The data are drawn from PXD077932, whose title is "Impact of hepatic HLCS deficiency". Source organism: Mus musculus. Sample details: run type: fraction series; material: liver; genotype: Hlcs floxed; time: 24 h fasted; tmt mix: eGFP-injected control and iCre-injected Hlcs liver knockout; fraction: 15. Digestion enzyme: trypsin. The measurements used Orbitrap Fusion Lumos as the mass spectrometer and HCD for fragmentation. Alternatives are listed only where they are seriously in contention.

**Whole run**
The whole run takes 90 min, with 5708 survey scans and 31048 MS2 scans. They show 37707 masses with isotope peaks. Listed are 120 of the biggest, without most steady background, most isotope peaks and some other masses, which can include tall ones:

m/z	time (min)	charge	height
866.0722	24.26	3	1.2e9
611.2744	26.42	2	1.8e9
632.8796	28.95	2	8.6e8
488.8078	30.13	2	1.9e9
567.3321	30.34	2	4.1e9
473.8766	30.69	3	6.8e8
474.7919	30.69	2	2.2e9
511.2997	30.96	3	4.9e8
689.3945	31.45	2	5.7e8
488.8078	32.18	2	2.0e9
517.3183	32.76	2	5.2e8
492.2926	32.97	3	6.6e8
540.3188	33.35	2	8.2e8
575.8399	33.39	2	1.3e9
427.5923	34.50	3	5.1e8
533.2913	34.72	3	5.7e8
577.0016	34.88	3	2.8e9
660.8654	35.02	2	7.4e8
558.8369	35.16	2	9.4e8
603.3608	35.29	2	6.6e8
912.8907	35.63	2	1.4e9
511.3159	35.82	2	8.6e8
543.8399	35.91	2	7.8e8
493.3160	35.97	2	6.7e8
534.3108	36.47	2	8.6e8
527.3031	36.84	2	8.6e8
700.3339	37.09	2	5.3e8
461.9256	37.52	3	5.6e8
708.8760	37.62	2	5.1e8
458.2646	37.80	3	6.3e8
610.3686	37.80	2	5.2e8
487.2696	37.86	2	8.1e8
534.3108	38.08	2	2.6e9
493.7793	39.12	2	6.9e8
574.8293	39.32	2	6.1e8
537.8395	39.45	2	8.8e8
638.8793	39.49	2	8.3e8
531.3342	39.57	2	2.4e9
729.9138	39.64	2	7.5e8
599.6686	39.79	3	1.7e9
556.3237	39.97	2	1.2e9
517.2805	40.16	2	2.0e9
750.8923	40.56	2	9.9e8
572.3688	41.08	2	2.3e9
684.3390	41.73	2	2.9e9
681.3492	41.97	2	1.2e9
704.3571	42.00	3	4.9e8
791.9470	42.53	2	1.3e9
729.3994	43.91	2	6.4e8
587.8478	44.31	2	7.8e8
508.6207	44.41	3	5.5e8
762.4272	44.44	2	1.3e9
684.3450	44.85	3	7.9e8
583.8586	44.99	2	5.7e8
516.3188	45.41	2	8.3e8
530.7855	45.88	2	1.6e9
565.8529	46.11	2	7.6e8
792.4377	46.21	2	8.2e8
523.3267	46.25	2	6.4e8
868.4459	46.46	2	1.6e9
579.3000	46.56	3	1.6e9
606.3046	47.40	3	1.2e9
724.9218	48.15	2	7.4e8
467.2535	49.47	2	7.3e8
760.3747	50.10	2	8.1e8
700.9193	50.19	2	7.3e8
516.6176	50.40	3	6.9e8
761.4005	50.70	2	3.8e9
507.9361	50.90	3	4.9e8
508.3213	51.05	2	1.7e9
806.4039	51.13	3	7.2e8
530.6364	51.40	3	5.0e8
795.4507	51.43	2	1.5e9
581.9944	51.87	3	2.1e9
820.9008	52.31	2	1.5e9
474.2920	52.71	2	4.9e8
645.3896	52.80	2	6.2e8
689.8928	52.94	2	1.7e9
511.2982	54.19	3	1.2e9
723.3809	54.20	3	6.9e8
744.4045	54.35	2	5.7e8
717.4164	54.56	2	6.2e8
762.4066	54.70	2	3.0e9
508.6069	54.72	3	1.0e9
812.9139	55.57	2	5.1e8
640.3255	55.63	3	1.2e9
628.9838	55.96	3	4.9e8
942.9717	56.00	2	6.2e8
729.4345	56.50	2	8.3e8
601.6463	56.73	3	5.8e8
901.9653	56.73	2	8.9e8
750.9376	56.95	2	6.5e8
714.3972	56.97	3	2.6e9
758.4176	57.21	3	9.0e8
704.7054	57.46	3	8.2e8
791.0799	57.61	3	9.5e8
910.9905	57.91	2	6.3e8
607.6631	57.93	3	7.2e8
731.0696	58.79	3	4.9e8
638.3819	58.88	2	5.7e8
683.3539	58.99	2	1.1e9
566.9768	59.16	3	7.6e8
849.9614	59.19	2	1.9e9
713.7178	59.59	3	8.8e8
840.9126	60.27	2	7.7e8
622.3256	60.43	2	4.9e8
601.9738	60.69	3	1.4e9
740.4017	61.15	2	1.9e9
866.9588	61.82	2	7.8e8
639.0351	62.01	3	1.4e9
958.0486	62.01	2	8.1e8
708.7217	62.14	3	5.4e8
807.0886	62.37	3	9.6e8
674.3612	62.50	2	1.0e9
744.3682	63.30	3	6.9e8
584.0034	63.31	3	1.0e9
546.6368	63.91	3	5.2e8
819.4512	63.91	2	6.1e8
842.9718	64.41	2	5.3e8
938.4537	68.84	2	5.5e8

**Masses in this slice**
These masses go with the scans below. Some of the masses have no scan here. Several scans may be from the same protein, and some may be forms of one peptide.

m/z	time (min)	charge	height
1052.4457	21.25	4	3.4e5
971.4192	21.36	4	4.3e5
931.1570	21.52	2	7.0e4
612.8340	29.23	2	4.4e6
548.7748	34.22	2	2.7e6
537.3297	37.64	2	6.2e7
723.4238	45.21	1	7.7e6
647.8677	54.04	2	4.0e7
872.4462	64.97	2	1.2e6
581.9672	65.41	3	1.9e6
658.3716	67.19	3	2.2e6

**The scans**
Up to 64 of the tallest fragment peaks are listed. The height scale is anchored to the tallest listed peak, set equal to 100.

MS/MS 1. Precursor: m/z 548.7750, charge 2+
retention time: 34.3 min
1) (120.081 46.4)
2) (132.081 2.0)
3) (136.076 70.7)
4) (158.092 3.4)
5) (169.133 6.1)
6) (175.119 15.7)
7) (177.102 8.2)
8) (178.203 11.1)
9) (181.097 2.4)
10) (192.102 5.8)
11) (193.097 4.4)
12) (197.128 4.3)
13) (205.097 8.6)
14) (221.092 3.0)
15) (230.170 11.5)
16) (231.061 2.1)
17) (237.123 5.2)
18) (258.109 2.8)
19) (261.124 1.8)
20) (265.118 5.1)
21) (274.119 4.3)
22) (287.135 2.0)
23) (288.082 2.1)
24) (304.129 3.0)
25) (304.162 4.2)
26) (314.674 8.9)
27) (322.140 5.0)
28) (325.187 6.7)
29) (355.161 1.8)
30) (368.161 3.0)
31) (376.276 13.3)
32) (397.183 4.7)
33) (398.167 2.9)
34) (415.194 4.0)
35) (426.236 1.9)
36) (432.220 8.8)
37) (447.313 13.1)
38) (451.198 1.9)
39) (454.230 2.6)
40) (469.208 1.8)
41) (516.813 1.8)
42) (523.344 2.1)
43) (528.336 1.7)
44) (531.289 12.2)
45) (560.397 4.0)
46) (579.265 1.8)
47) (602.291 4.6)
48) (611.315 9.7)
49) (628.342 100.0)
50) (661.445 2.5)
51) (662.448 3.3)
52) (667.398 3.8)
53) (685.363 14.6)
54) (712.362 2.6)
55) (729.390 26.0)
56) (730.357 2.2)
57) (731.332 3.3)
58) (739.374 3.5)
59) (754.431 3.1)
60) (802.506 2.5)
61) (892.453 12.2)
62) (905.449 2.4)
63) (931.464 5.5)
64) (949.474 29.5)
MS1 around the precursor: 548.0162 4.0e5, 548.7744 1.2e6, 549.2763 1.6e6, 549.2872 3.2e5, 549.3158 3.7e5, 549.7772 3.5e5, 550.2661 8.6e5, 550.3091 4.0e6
What it could be: {"FGYTPVQER": "firm, 99%"}
Protein: Vascular non-inflammatory molecule 3 (Vnn3, Q9QZ25)
Peak assignments: {"F immonium": 120.081, "Y immonium": 136.076, "y1-NH3": 158.092, "int PV-CO": 169.133, "y1": 175.119, "a2": 177.102, "int GY-CO": 193.097, "int PV": 197.128, "b2": 205.097, "int GY": 221.092, "int YT-CO": 237.123, "int QE": 258.109, "int YT": 265.118, "y2-NH3": 287.135, "int GYT-H2O": 304.129, "y2": 304.162, "y5^2+": 314.674, "int GYT": 322.140, "int PVQ": 325.187, "b3": 368.161, "y3-NH3": 415.194, "int TPVQ": 426.236, "y3": 432.220, "b4-H2O": 451.198, "int PVQE": 454.230, "b4": 469.208, "y4": 531.289, "y5-NH3": 611.315, "y5": 628.342, "y6-NH3": 712.362, "y6": 729.390, "y7": 892.453, "y8-H2O": 931.464, "y8": 949.474}

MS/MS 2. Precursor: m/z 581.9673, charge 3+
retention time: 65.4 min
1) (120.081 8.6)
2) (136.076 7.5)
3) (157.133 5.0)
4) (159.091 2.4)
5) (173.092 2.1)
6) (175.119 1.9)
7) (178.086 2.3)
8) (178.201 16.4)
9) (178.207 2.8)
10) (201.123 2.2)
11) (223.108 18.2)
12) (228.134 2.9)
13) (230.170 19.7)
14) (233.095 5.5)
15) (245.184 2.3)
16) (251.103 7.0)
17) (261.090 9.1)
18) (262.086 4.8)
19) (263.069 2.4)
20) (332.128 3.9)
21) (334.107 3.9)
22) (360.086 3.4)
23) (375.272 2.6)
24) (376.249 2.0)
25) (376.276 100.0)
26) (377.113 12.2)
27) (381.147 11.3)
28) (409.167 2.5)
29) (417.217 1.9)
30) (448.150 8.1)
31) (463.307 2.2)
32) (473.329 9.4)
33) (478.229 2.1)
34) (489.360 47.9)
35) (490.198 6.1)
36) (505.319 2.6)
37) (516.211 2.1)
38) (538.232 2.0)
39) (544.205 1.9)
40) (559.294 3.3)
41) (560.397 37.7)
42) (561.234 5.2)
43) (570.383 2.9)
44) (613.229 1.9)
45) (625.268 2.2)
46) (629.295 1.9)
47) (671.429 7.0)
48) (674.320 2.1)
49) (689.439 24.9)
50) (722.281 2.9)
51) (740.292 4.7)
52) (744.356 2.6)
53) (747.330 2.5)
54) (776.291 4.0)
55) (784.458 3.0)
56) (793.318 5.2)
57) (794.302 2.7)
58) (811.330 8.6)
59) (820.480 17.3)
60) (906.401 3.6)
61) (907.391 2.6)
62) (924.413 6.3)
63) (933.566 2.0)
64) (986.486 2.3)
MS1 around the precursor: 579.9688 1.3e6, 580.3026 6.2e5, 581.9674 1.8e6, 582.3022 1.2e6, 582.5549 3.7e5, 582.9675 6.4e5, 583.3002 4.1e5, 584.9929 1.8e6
What it could be: {"SYLNM(ox)DAIMEAIK(tmt)": "firm, 99%"}
Protein: Propionyl-CoA carboxylase alpha chain, mitochondrial (Pcca, Q91ZA3)
Peak assignments: {"Y immonium": 136.076, "a2": 223.108, "int LN": 228.134, "tag ion": 230.170, "b2-H2O": 233.095, "y2^2+": 245.184, "b2": 251.103, "int ME": 261.090, "int NM(ox)": 262.086, "int M(ox)D": 263.069, "int MEA": 332.128, "int M(ox)DA": 334.107, "y1": 376.276, "int NM(ox)D": 377.113, "int NM(ox)DA": 448.150, "b4": 478.229, "y2": 489.360, "int LNM(ox)D": 490.198, "int YLNM(ox)": 538.232, "y3": 560.397, "b5": 625.268, "y4-H2O": 671.429, "y4": 689.439, "b6-H2O": 722.281, "b6": 740.292, "b7-CH4SO": 747.330, "b7-H2O": 793.318, "b7-NH3": 794.302, "b7": 811.330, "y5": 820.480, "b8-H2O": 906.401, "b8-NH3": 907.391, "b8": 924.413, "y6": 933.566}

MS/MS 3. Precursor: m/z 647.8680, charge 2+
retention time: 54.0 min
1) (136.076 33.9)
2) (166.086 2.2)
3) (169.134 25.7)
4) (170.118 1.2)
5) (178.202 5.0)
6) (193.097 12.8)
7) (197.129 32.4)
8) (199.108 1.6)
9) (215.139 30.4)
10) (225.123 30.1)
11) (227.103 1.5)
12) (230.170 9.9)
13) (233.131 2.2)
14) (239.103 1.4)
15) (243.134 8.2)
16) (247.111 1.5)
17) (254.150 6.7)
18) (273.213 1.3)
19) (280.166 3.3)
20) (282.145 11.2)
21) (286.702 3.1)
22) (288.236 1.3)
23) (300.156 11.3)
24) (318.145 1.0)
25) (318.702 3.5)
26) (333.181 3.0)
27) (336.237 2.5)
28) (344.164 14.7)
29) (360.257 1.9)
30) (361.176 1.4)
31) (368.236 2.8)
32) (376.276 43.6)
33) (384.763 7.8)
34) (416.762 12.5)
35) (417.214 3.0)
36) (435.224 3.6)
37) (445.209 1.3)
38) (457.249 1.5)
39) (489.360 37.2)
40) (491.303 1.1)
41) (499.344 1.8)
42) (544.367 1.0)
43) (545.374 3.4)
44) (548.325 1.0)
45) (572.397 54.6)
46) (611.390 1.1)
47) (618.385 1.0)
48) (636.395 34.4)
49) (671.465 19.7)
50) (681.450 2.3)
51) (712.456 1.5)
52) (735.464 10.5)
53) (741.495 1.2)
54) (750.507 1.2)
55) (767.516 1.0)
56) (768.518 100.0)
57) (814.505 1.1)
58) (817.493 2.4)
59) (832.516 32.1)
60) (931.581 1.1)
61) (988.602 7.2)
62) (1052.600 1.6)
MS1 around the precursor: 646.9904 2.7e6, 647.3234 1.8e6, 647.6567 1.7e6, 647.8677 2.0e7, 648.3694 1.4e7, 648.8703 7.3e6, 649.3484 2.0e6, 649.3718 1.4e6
What it could be: {"EIGYPVM(ox)IK(tmt)": "firm, 99%"}
Protein: Propionyl-CoA carboxylase alpha chain, mitochondrial (Pcca, Q91ZA3)
Peak assignments: {"Y immonium": 136.076, "int PV-CO": 169.134, "int PV": 197.129, "a2": 215.139, "b2-H2O": 225.123, "tag ion": 230.170, "b2": 243.134, "int VM(ox)": 247.111, "b3-H2O": 282.145, "b3": 300.156, "int GYP": 318.145, "y4-CH4SO^2+": 336.237, "int PVM(ox)": 344.164, "y4^2+": 368.236, "y1": 376.276, "y5-CH4SO^2+": 384.763, "y5^2+": 416.762, "int GYPV": 417.214, "b4-H2O": 445.209, "int PVM(ox)I": 457.249, "y2": 489.360, "y3-CH4SO": 572.397, "y3-H2O": 618.385, "y3": 636.395, "y4-CH4SO": 671.465, "y4": 735.464, "y5-CH4SO": 768.518, "y5": 832.516, "y6-CH4SO": 931.581, "y7-CH4SO": 988.602, "y7": 1052.600}

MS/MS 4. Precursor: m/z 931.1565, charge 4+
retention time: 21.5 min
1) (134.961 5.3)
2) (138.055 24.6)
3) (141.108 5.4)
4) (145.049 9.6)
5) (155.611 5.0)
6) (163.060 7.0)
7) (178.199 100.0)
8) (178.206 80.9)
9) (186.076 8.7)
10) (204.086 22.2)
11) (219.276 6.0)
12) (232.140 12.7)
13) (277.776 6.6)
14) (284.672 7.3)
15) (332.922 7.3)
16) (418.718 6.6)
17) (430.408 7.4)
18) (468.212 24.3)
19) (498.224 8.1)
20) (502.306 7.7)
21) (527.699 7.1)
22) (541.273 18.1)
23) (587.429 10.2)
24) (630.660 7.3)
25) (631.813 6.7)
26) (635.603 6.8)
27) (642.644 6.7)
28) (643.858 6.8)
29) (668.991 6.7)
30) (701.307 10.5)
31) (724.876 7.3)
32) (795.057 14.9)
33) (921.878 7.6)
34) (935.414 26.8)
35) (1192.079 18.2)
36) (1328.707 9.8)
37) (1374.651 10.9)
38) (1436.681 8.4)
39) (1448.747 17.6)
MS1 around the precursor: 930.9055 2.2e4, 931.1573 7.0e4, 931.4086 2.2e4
What it could be: {"(tmt)-K(tmt)PC(cam)N(HexNAc2Hex7)ATDPHC(cam)PPDGR isolated at M+1": "good, 90%"}
Protein: Vascular non-inflammatory molecule 3 (Vnn3, Q9QZ25)
Peak assignments: {"HexNAc fragment oxonium": 138.055, "HexNAc-H2O oxonium": 186.076, "HexNAc oxonium": 204.086, "y2": 232.140, "y8^2+": 468.212, "y5": 541.273, "b1": 587.429, "y6": 701.307, "Y1^3+": 795.057, "y8": 935.414, "Y1^2+": 1192.079, "Y3^2+": 1374.651}

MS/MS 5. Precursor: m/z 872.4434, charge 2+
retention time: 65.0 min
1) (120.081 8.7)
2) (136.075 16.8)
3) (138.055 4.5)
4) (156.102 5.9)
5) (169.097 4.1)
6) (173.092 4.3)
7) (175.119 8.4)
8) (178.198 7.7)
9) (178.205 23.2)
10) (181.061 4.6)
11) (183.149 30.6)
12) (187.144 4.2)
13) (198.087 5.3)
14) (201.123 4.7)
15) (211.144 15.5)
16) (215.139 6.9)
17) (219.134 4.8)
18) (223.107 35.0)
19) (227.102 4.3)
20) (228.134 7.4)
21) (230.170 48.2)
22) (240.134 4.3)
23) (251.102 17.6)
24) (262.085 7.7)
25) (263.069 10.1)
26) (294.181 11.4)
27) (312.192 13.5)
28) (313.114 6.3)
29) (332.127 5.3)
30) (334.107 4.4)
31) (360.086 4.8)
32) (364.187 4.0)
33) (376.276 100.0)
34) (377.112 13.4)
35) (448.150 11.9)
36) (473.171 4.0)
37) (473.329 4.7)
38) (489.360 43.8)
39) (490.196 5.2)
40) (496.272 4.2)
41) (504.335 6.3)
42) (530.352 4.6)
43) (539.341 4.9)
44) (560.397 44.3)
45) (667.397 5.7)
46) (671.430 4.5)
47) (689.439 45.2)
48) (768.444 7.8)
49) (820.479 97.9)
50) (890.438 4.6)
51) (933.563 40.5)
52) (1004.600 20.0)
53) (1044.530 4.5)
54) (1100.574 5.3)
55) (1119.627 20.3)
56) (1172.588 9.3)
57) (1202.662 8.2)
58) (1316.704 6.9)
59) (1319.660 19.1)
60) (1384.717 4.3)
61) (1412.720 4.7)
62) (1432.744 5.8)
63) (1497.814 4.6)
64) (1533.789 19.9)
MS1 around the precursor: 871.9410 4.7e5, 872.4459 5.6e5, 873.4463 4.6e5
The same neutral mass as scan 2, at another charge and at about the same time. The peaks in common include that scan's b2, y1, y2, y3, y4, y5 and y6.
What it could be: {"SYLNM(ox)DAIMEAIK(tmt)": "firm, 99%"}
Protein: Propionyl-CoA carboxylase alpha chain, mitochondrial (Pcca, Q91ZA3)
Peak assignments: {"Y immonium": 136.075, "a2": 223.107, "int LN": 228.134, "tag ion": 230.170, "b2": 251.102, "int NM(ox)": 262.085, "int M(ox)D": 263.069, "int MEA": 332.127, "int M(ox)DA": 334.107, "b3": 364.187, "y1": 376.276, "int NM(ox)D": 377.112, "int NM(ox)DA": 448.150, "y2": 489.360, "int LNM(ox)D": 490.196, "y3": 560.397, "y4-H2O": 671.430, "y4": 689.439, "y5": 820.479, "y6": 933.563, "y7": 1004.600, "y8": 1119.627, "y9-CH4SO": 1202.662, "y10-CH4SO": 1316.704}

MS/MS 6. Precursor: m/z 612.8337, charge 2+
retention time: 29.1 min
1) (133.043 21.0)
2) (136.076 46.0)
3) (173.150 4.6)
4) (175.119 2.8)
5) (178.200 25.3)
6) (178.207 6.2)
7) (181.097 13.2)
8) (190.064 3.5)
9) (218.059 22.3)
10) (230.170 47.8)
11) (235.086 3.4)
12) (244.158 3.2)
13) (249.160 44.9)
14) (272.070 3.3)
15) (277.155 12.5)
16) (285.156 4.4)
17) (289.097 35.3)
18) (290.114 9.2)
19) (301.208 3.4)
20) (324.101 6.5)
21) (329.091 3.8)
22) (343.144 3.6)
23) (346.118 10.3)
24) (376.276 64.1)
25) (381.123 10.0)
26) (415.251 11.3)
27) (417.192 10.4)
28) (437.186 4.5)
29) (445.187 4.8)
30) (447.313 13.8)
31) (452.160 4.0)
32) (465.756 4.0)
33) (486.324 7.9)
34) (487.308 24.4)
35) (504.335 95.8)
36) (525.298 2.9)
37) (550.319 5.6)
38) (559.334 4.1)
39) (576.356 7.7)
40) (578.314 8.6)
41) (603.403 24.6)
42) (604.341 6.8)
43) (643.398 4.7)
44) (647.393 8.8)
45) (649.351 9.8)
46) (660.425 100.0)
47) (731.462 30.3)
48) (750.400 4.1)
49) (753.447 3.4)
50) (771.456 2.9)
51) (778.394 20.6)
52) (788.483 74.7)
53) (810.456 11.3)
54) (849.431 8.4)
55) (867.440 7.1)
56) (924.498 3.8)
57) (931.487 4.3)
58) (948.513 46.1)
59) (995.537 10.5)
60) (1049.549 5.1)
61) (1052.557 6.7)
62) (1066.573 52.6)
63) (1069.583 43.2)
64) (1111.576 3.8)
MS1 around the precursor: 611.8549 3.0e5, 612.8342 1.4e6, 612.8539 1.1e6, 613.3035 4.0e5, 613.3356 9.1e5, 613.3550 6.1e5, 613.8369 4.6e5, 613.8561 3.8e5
What it could be: {"IYC(cam)GAGVQK(tmt)": "firm, 99%"}
Protein: Protein-L-isoaspartate O-methyltransferase domain-containing protein 1 (Pcmtd1, P59913)
Peak assignments: {"C(cam) immonium": 133.043, "Y immonium": 136.076, "int C(cam)G-CO": 190.064, "int C(cam)G": 218.059, "tag ion": 230.170, "a2": 249.160, "b2": 277.155, "int GVQ": 285.156, "int C(cam)GA": 289.097, "int YC(cam)": 324.101, "int C(cam)GAG": 346.118, "y1": 376.276, "int YC(cam)G": 381.123, "b3": 437.186, "int YC(cam)GA": 452.160, "y2-H2O": 486.324, "y2-NH3": 487.308, "y2": 504.335, "y3": 603.403, "y4-NH3": 643.398, "y4": 660.425, "y5": 731.462, "y6-NH3": 771.456, "y6": 788.483, "y7-NH3": 931.487, "y7": 948.513, "y8": 1111.576}

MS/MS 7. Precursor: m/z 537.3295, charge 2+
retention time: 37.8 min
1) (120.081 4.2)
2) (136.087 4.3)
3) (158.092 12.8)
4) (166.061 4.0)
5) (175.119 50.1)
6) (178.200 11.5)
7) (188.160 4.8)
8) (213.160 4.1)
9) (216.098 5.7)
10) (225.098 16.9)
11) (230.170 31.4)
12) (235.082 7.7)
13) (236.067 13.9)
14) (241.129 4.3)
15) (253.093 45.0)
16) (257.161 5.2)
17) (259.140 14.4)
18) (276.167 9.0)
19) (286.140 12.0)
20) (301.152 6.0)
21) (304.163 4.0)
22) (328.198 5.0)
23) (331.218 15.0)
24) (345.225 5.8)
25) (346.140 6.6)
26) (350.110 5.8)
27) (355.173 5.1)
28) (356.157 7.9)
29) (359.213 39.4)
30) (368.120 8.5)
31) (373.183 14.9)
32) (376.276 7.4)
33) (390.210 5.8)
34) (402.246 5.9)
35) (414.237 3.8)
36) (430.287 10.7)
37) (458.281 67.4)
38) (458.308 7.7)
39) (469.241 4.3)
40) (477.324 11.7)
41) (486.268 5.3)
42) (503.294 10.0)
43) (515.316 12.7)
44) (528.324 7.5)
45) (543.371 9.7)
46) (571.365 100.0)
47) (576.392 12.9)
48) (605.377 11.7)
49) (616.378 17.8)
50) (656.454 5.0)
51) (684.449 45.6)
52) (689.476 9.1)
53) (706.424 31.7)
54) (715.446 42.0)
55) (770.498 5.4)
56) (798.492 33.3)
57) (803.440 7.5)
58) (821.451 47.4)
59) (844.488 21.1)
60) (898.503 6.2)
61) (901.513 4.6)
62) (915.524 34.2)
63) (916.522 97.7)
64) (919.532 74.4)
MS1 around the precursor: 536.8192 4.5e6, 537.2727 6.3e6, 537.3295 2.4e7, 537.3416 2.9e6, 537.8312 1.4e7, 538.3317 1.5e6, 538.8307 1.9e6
What it could be: {"(tmt)-EVIINTR": "firm, 99%"}
Protein: Propionyl-CoA carboxylase alpha chain, mitochondrial (Pcca, Q91ZA3)
Peak assignments: {"y1-NH3": 158.092, "y1": 175.119, "int VI": 213.160, "int NT": 216.098, "tag ion": 230.170, "y2-NH3": 259.140, "y2": 276.167, "a1": 331.218, "b1": 359.213, "y3-NH3": 373.183, "y3": 390.210, "a2": 430.287, "b2": 458.281, "y4-NH3": 486.268, "y4": 503.294, "precursor-H2O^2+": 528.324, "a3": 543.371, "b3": 571.365, "y5": 616.378, "a4": 656.454, "b4": 684.449, "y6": 715.446, "a5": 770.498, "b5": 798.492}

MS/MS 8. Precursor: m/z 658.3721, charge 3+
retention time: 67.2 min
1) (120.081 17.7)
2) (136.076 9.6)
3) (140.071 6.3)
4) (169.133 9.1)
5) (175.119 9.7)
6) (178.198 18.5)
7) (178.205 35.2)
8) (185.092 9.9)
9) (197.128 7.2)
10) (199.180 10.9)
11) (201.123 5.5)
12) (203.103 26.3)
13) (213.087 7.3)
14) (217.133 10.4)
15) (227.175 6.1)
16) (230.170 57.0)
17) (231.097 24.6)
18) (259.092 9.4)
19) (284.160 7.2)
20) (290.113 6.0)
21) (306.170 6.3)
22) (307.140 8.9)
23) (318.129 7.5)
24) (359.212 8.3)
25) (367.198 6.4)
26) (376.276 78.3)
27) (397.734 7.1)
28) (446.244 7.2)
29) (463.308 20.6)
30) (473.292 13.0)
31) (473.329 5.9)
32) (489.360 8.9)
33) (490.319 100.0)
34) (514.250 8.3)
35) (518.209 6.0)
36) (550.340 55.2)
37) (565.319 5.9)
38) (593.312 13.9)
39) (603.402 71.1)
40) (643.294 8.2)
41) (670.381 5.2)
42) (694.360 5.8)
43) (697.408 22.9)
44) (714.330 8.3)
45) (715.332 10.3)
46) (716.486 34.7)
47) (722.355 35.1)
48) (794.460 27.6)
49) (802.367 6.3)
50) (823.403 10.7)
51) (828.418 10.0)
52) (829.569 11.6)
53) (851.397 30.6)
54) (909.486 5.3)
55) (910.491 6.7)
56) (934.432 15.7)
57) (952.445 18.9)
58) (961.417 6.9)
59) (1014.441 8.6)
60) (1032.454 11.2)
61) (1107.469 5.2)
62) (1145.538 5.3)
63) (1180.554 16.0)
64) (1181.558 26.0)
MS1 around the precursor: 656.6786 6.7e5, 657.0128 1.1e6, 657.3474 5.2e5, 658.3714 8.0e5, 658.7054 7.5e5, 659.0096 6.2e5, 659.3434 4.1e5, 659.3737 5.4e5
What it could be: {"TESPVSTEEALLLINK(tmt)": "firm, 99%"}
Protein: Vascular non-inflammatory molecule 3 (Vnn3, Q9QZ25)
Peak assignments: {"a2": 203.103, "b2-H2O": 213.087, "tag ion": 230.170, "b2": 231.097, "int SPV": 284.160, "b3": 318.129, "y1": 376.276, "y2-NH3": 473.292, "y2": 490.319, "b5": 514.250, "y3": 603.402, "int PVSTEE": 643.294, "y4": 716.486, "y5": 829.569}

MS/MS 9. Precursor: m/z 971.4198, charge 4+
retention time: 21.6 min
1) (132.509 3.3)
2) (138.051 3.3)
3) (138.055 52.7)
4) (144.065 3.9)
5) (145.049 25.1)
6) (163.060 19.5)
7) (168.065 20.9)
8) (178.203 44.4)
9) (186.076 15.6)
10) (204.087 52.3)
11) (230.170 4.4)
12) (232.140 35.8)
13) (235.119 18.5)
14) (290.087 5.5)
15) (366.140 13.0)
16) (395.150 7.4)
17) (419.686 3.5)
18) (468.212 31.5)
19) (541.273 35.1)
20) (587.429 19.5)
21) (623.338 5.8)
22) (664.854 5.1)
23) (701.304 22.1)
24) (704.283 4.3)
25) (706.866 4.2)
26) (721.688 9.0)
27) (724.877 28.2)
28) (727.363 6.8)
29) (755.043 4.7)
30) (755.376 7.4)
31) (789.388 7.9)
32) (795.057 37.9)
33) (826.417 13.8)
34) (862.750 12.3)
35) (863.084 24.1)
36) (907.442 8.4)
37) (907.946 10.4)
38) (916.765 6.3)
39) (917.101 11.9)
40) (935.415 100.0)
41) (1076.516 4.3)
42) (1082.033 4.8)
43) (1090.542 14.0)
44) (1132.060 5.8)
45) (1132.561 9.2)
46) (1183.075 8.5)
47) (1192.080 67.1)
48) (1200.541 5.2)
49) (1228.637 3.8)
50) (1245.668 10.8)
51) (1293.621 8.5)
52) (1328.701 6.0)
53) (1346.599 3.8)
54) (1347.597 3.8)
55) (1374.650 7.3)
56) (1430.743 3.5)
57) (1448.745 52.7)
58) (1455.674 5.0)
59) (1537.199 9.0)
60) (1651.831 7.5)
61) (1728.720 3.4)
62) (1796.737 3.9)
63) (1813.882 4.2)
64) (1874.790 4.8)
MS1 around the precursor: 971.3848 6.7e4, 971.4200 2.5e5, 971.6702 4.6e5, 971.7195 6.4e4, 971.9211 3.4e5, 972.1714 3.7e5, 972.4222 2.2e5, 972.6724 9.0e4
What it could be: {"(tmt)-K(tmt)PC(cam)N(HexNAc2Hex8)ATDPHC(cam)PPDGR": "good, 90%"}
Protein: Vascular non-inflammatory molecule 3 (Vnn3, Q9QZ25)
Peak assignments: {"HexNAc fragment oxonium": 138.055, "HexNAc fragment oxonium": 144.065, "HexNAc-2H2O oxonium": 168.065, "HexNAc-H2O oxonium": 186.076, "HexNAc oxonium": 204.087, "tag ion": 230.170, "y2": 232.140, "int PH": 235.119, "HexHexNAc oxonium": 366.140, "int PHC(cam)": 395.150, "y7^2+": 419.686, "y8^2+": 468.212, "y5": 541.273, "b1": 587.429, "b7^2+": 623.338, "y6": 701.304, "int PHC(cam)PPD": 704.283, "Y0^3+": 727.363, "Y1^3+": 795.057, "Y2^3+": 862.750, "Y2^3+ isotope": 863.084, "Y3^3+": 916.765, "Y3^3+ isotope": 917.101, "y8": 935.415, "Y0^2+": 1090.542, "Y1^2+": 1192.080, "b7-NH3": 1228.637, "b7": 1245.668, "Y2^2+": 1293.621, "Y3^2+": 1374.650, "Y4^2+": 1455.674}

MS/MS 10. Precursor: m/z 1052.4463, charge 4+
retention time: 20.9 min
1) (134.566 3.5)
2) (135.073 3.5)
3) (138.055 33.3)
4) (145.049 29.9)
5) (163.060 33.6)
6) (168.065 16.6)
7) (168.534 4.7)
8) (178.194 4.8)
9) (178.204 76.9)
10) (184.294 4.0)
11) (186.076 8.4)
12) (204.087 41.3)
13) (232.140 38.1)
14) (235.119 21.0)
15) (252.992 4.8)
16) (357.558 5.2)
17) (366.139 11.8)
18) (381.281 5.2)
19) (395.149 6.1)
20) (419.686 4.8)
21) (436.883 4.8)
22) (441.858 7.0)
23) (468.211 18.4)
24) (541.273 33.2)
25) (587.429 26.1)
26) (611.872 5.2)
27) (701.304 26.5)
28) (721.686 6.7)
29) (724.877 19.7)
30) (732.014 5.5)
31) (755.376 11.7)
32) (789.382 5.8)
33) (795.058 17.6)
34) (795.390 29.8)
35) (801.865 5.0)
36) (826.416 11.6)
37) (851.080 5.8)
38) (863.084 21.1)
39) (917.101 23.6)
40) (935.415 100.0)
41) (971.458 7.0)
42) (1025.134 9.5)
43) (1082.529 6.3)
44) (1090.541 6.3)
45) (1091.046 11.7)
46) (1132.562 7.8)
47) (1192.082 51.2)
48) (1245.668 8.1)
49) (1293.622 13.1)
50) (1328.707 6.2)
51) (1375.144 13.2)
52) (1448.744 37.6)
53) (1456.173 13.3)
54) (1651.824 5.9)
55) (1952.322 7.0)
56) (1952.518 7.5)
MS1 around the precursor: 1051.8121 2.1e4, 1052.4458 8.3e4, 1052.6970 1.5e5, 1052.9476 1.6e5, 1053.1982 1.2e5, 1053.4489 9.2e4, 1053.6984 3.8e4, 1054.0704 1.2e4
What it could be: {"(tmt)-K(tmt)PC(cam)N(HexNAc2Hex10)ATDPHC(cam)PPDGR": "good, 90%"}
Protein: Vascular non-inflammatory molecule 3 (Vnn3, Q9QZ25)
Peak assignments: {"HexNAc fragment oxonium": 138.055, "HexNAc-2H2O oxonium": 168.065, "HexNAc-H2O oxonium": 186.076, "HexNAc oxonium": 204.087, "y2": 232.140, "int PH": 235.119, "HexHexNAc oxonium": 366.139, "int PHC(cam)": 395.149, "y7^2+": 419.686, "y8^2+": 468.211, "y5": 541.273, "b1": 587.429, "y6": 701.304, "Y1^3+": 795.058, "Y1^3+ isotope": 795.390, "y8": 935.415, "Y0^2+": 1090.541, "Y0^2+ isotope": 1091.046, "Y1^2+": 1192.082, "b7": 1245.668, "Y2^2+": 1293.622}

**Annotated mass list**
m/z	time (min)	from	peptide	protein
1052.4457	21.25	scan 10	(tmt)-K(tmt)PC(cam)N(HexNAc2Hex10)ATDPHC(cam)PPDGR	Vnn3
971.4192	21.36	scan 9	(tmt)-K(tmt)PC(cam)N(HexNAc2Hex8)ATDPHC(cam)PPDGR	Vnn3
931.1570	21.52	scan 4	(tmt)-K(tmt)PC(cam)N(HexNAc2Hex7)ATDPHC(cam)PPDGR isolated at M+1	Vnn3
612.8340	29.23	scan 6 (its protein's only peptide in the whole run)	IYC(cam)GAGVQK(tmt)	Pcmtd1 (rests on one peptide)
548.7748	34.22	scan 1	FGYTPVQER	Vnn3
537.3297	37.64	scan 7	(tmt)-EVIINTR	Pcca
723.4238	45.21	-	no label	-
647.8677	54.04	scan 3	EIGYPVM(ox)IK(tmt)	Pcca
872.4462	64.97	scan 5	SYLNM(ox)DAIMEAIK(tmt)	Pcca
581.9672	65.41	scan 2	SYLNM(ox)DAIMEAIK(tmt)	Pcca
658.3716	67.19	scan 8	TESPVSTEEALLLINK(tmt)	Vnn3

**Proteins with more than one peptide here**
- Scans 1, 4, 8, 9 and 10: 3 peptides of Vascular non-inflammatory molecule 3 (Vnn3, Q9QZ25). These scans cover residues 41-56, 116-124 and 144-158 of its 500 residues.
- Scans 2, 3, 5 and 7: 3 peptides of Propionyl-CoA carboxylase alpha chain, mitochondrial (Pcca, Q91ZA3). These scans cover residues 116-128, 207-215 and 483-489 of its 724 residues.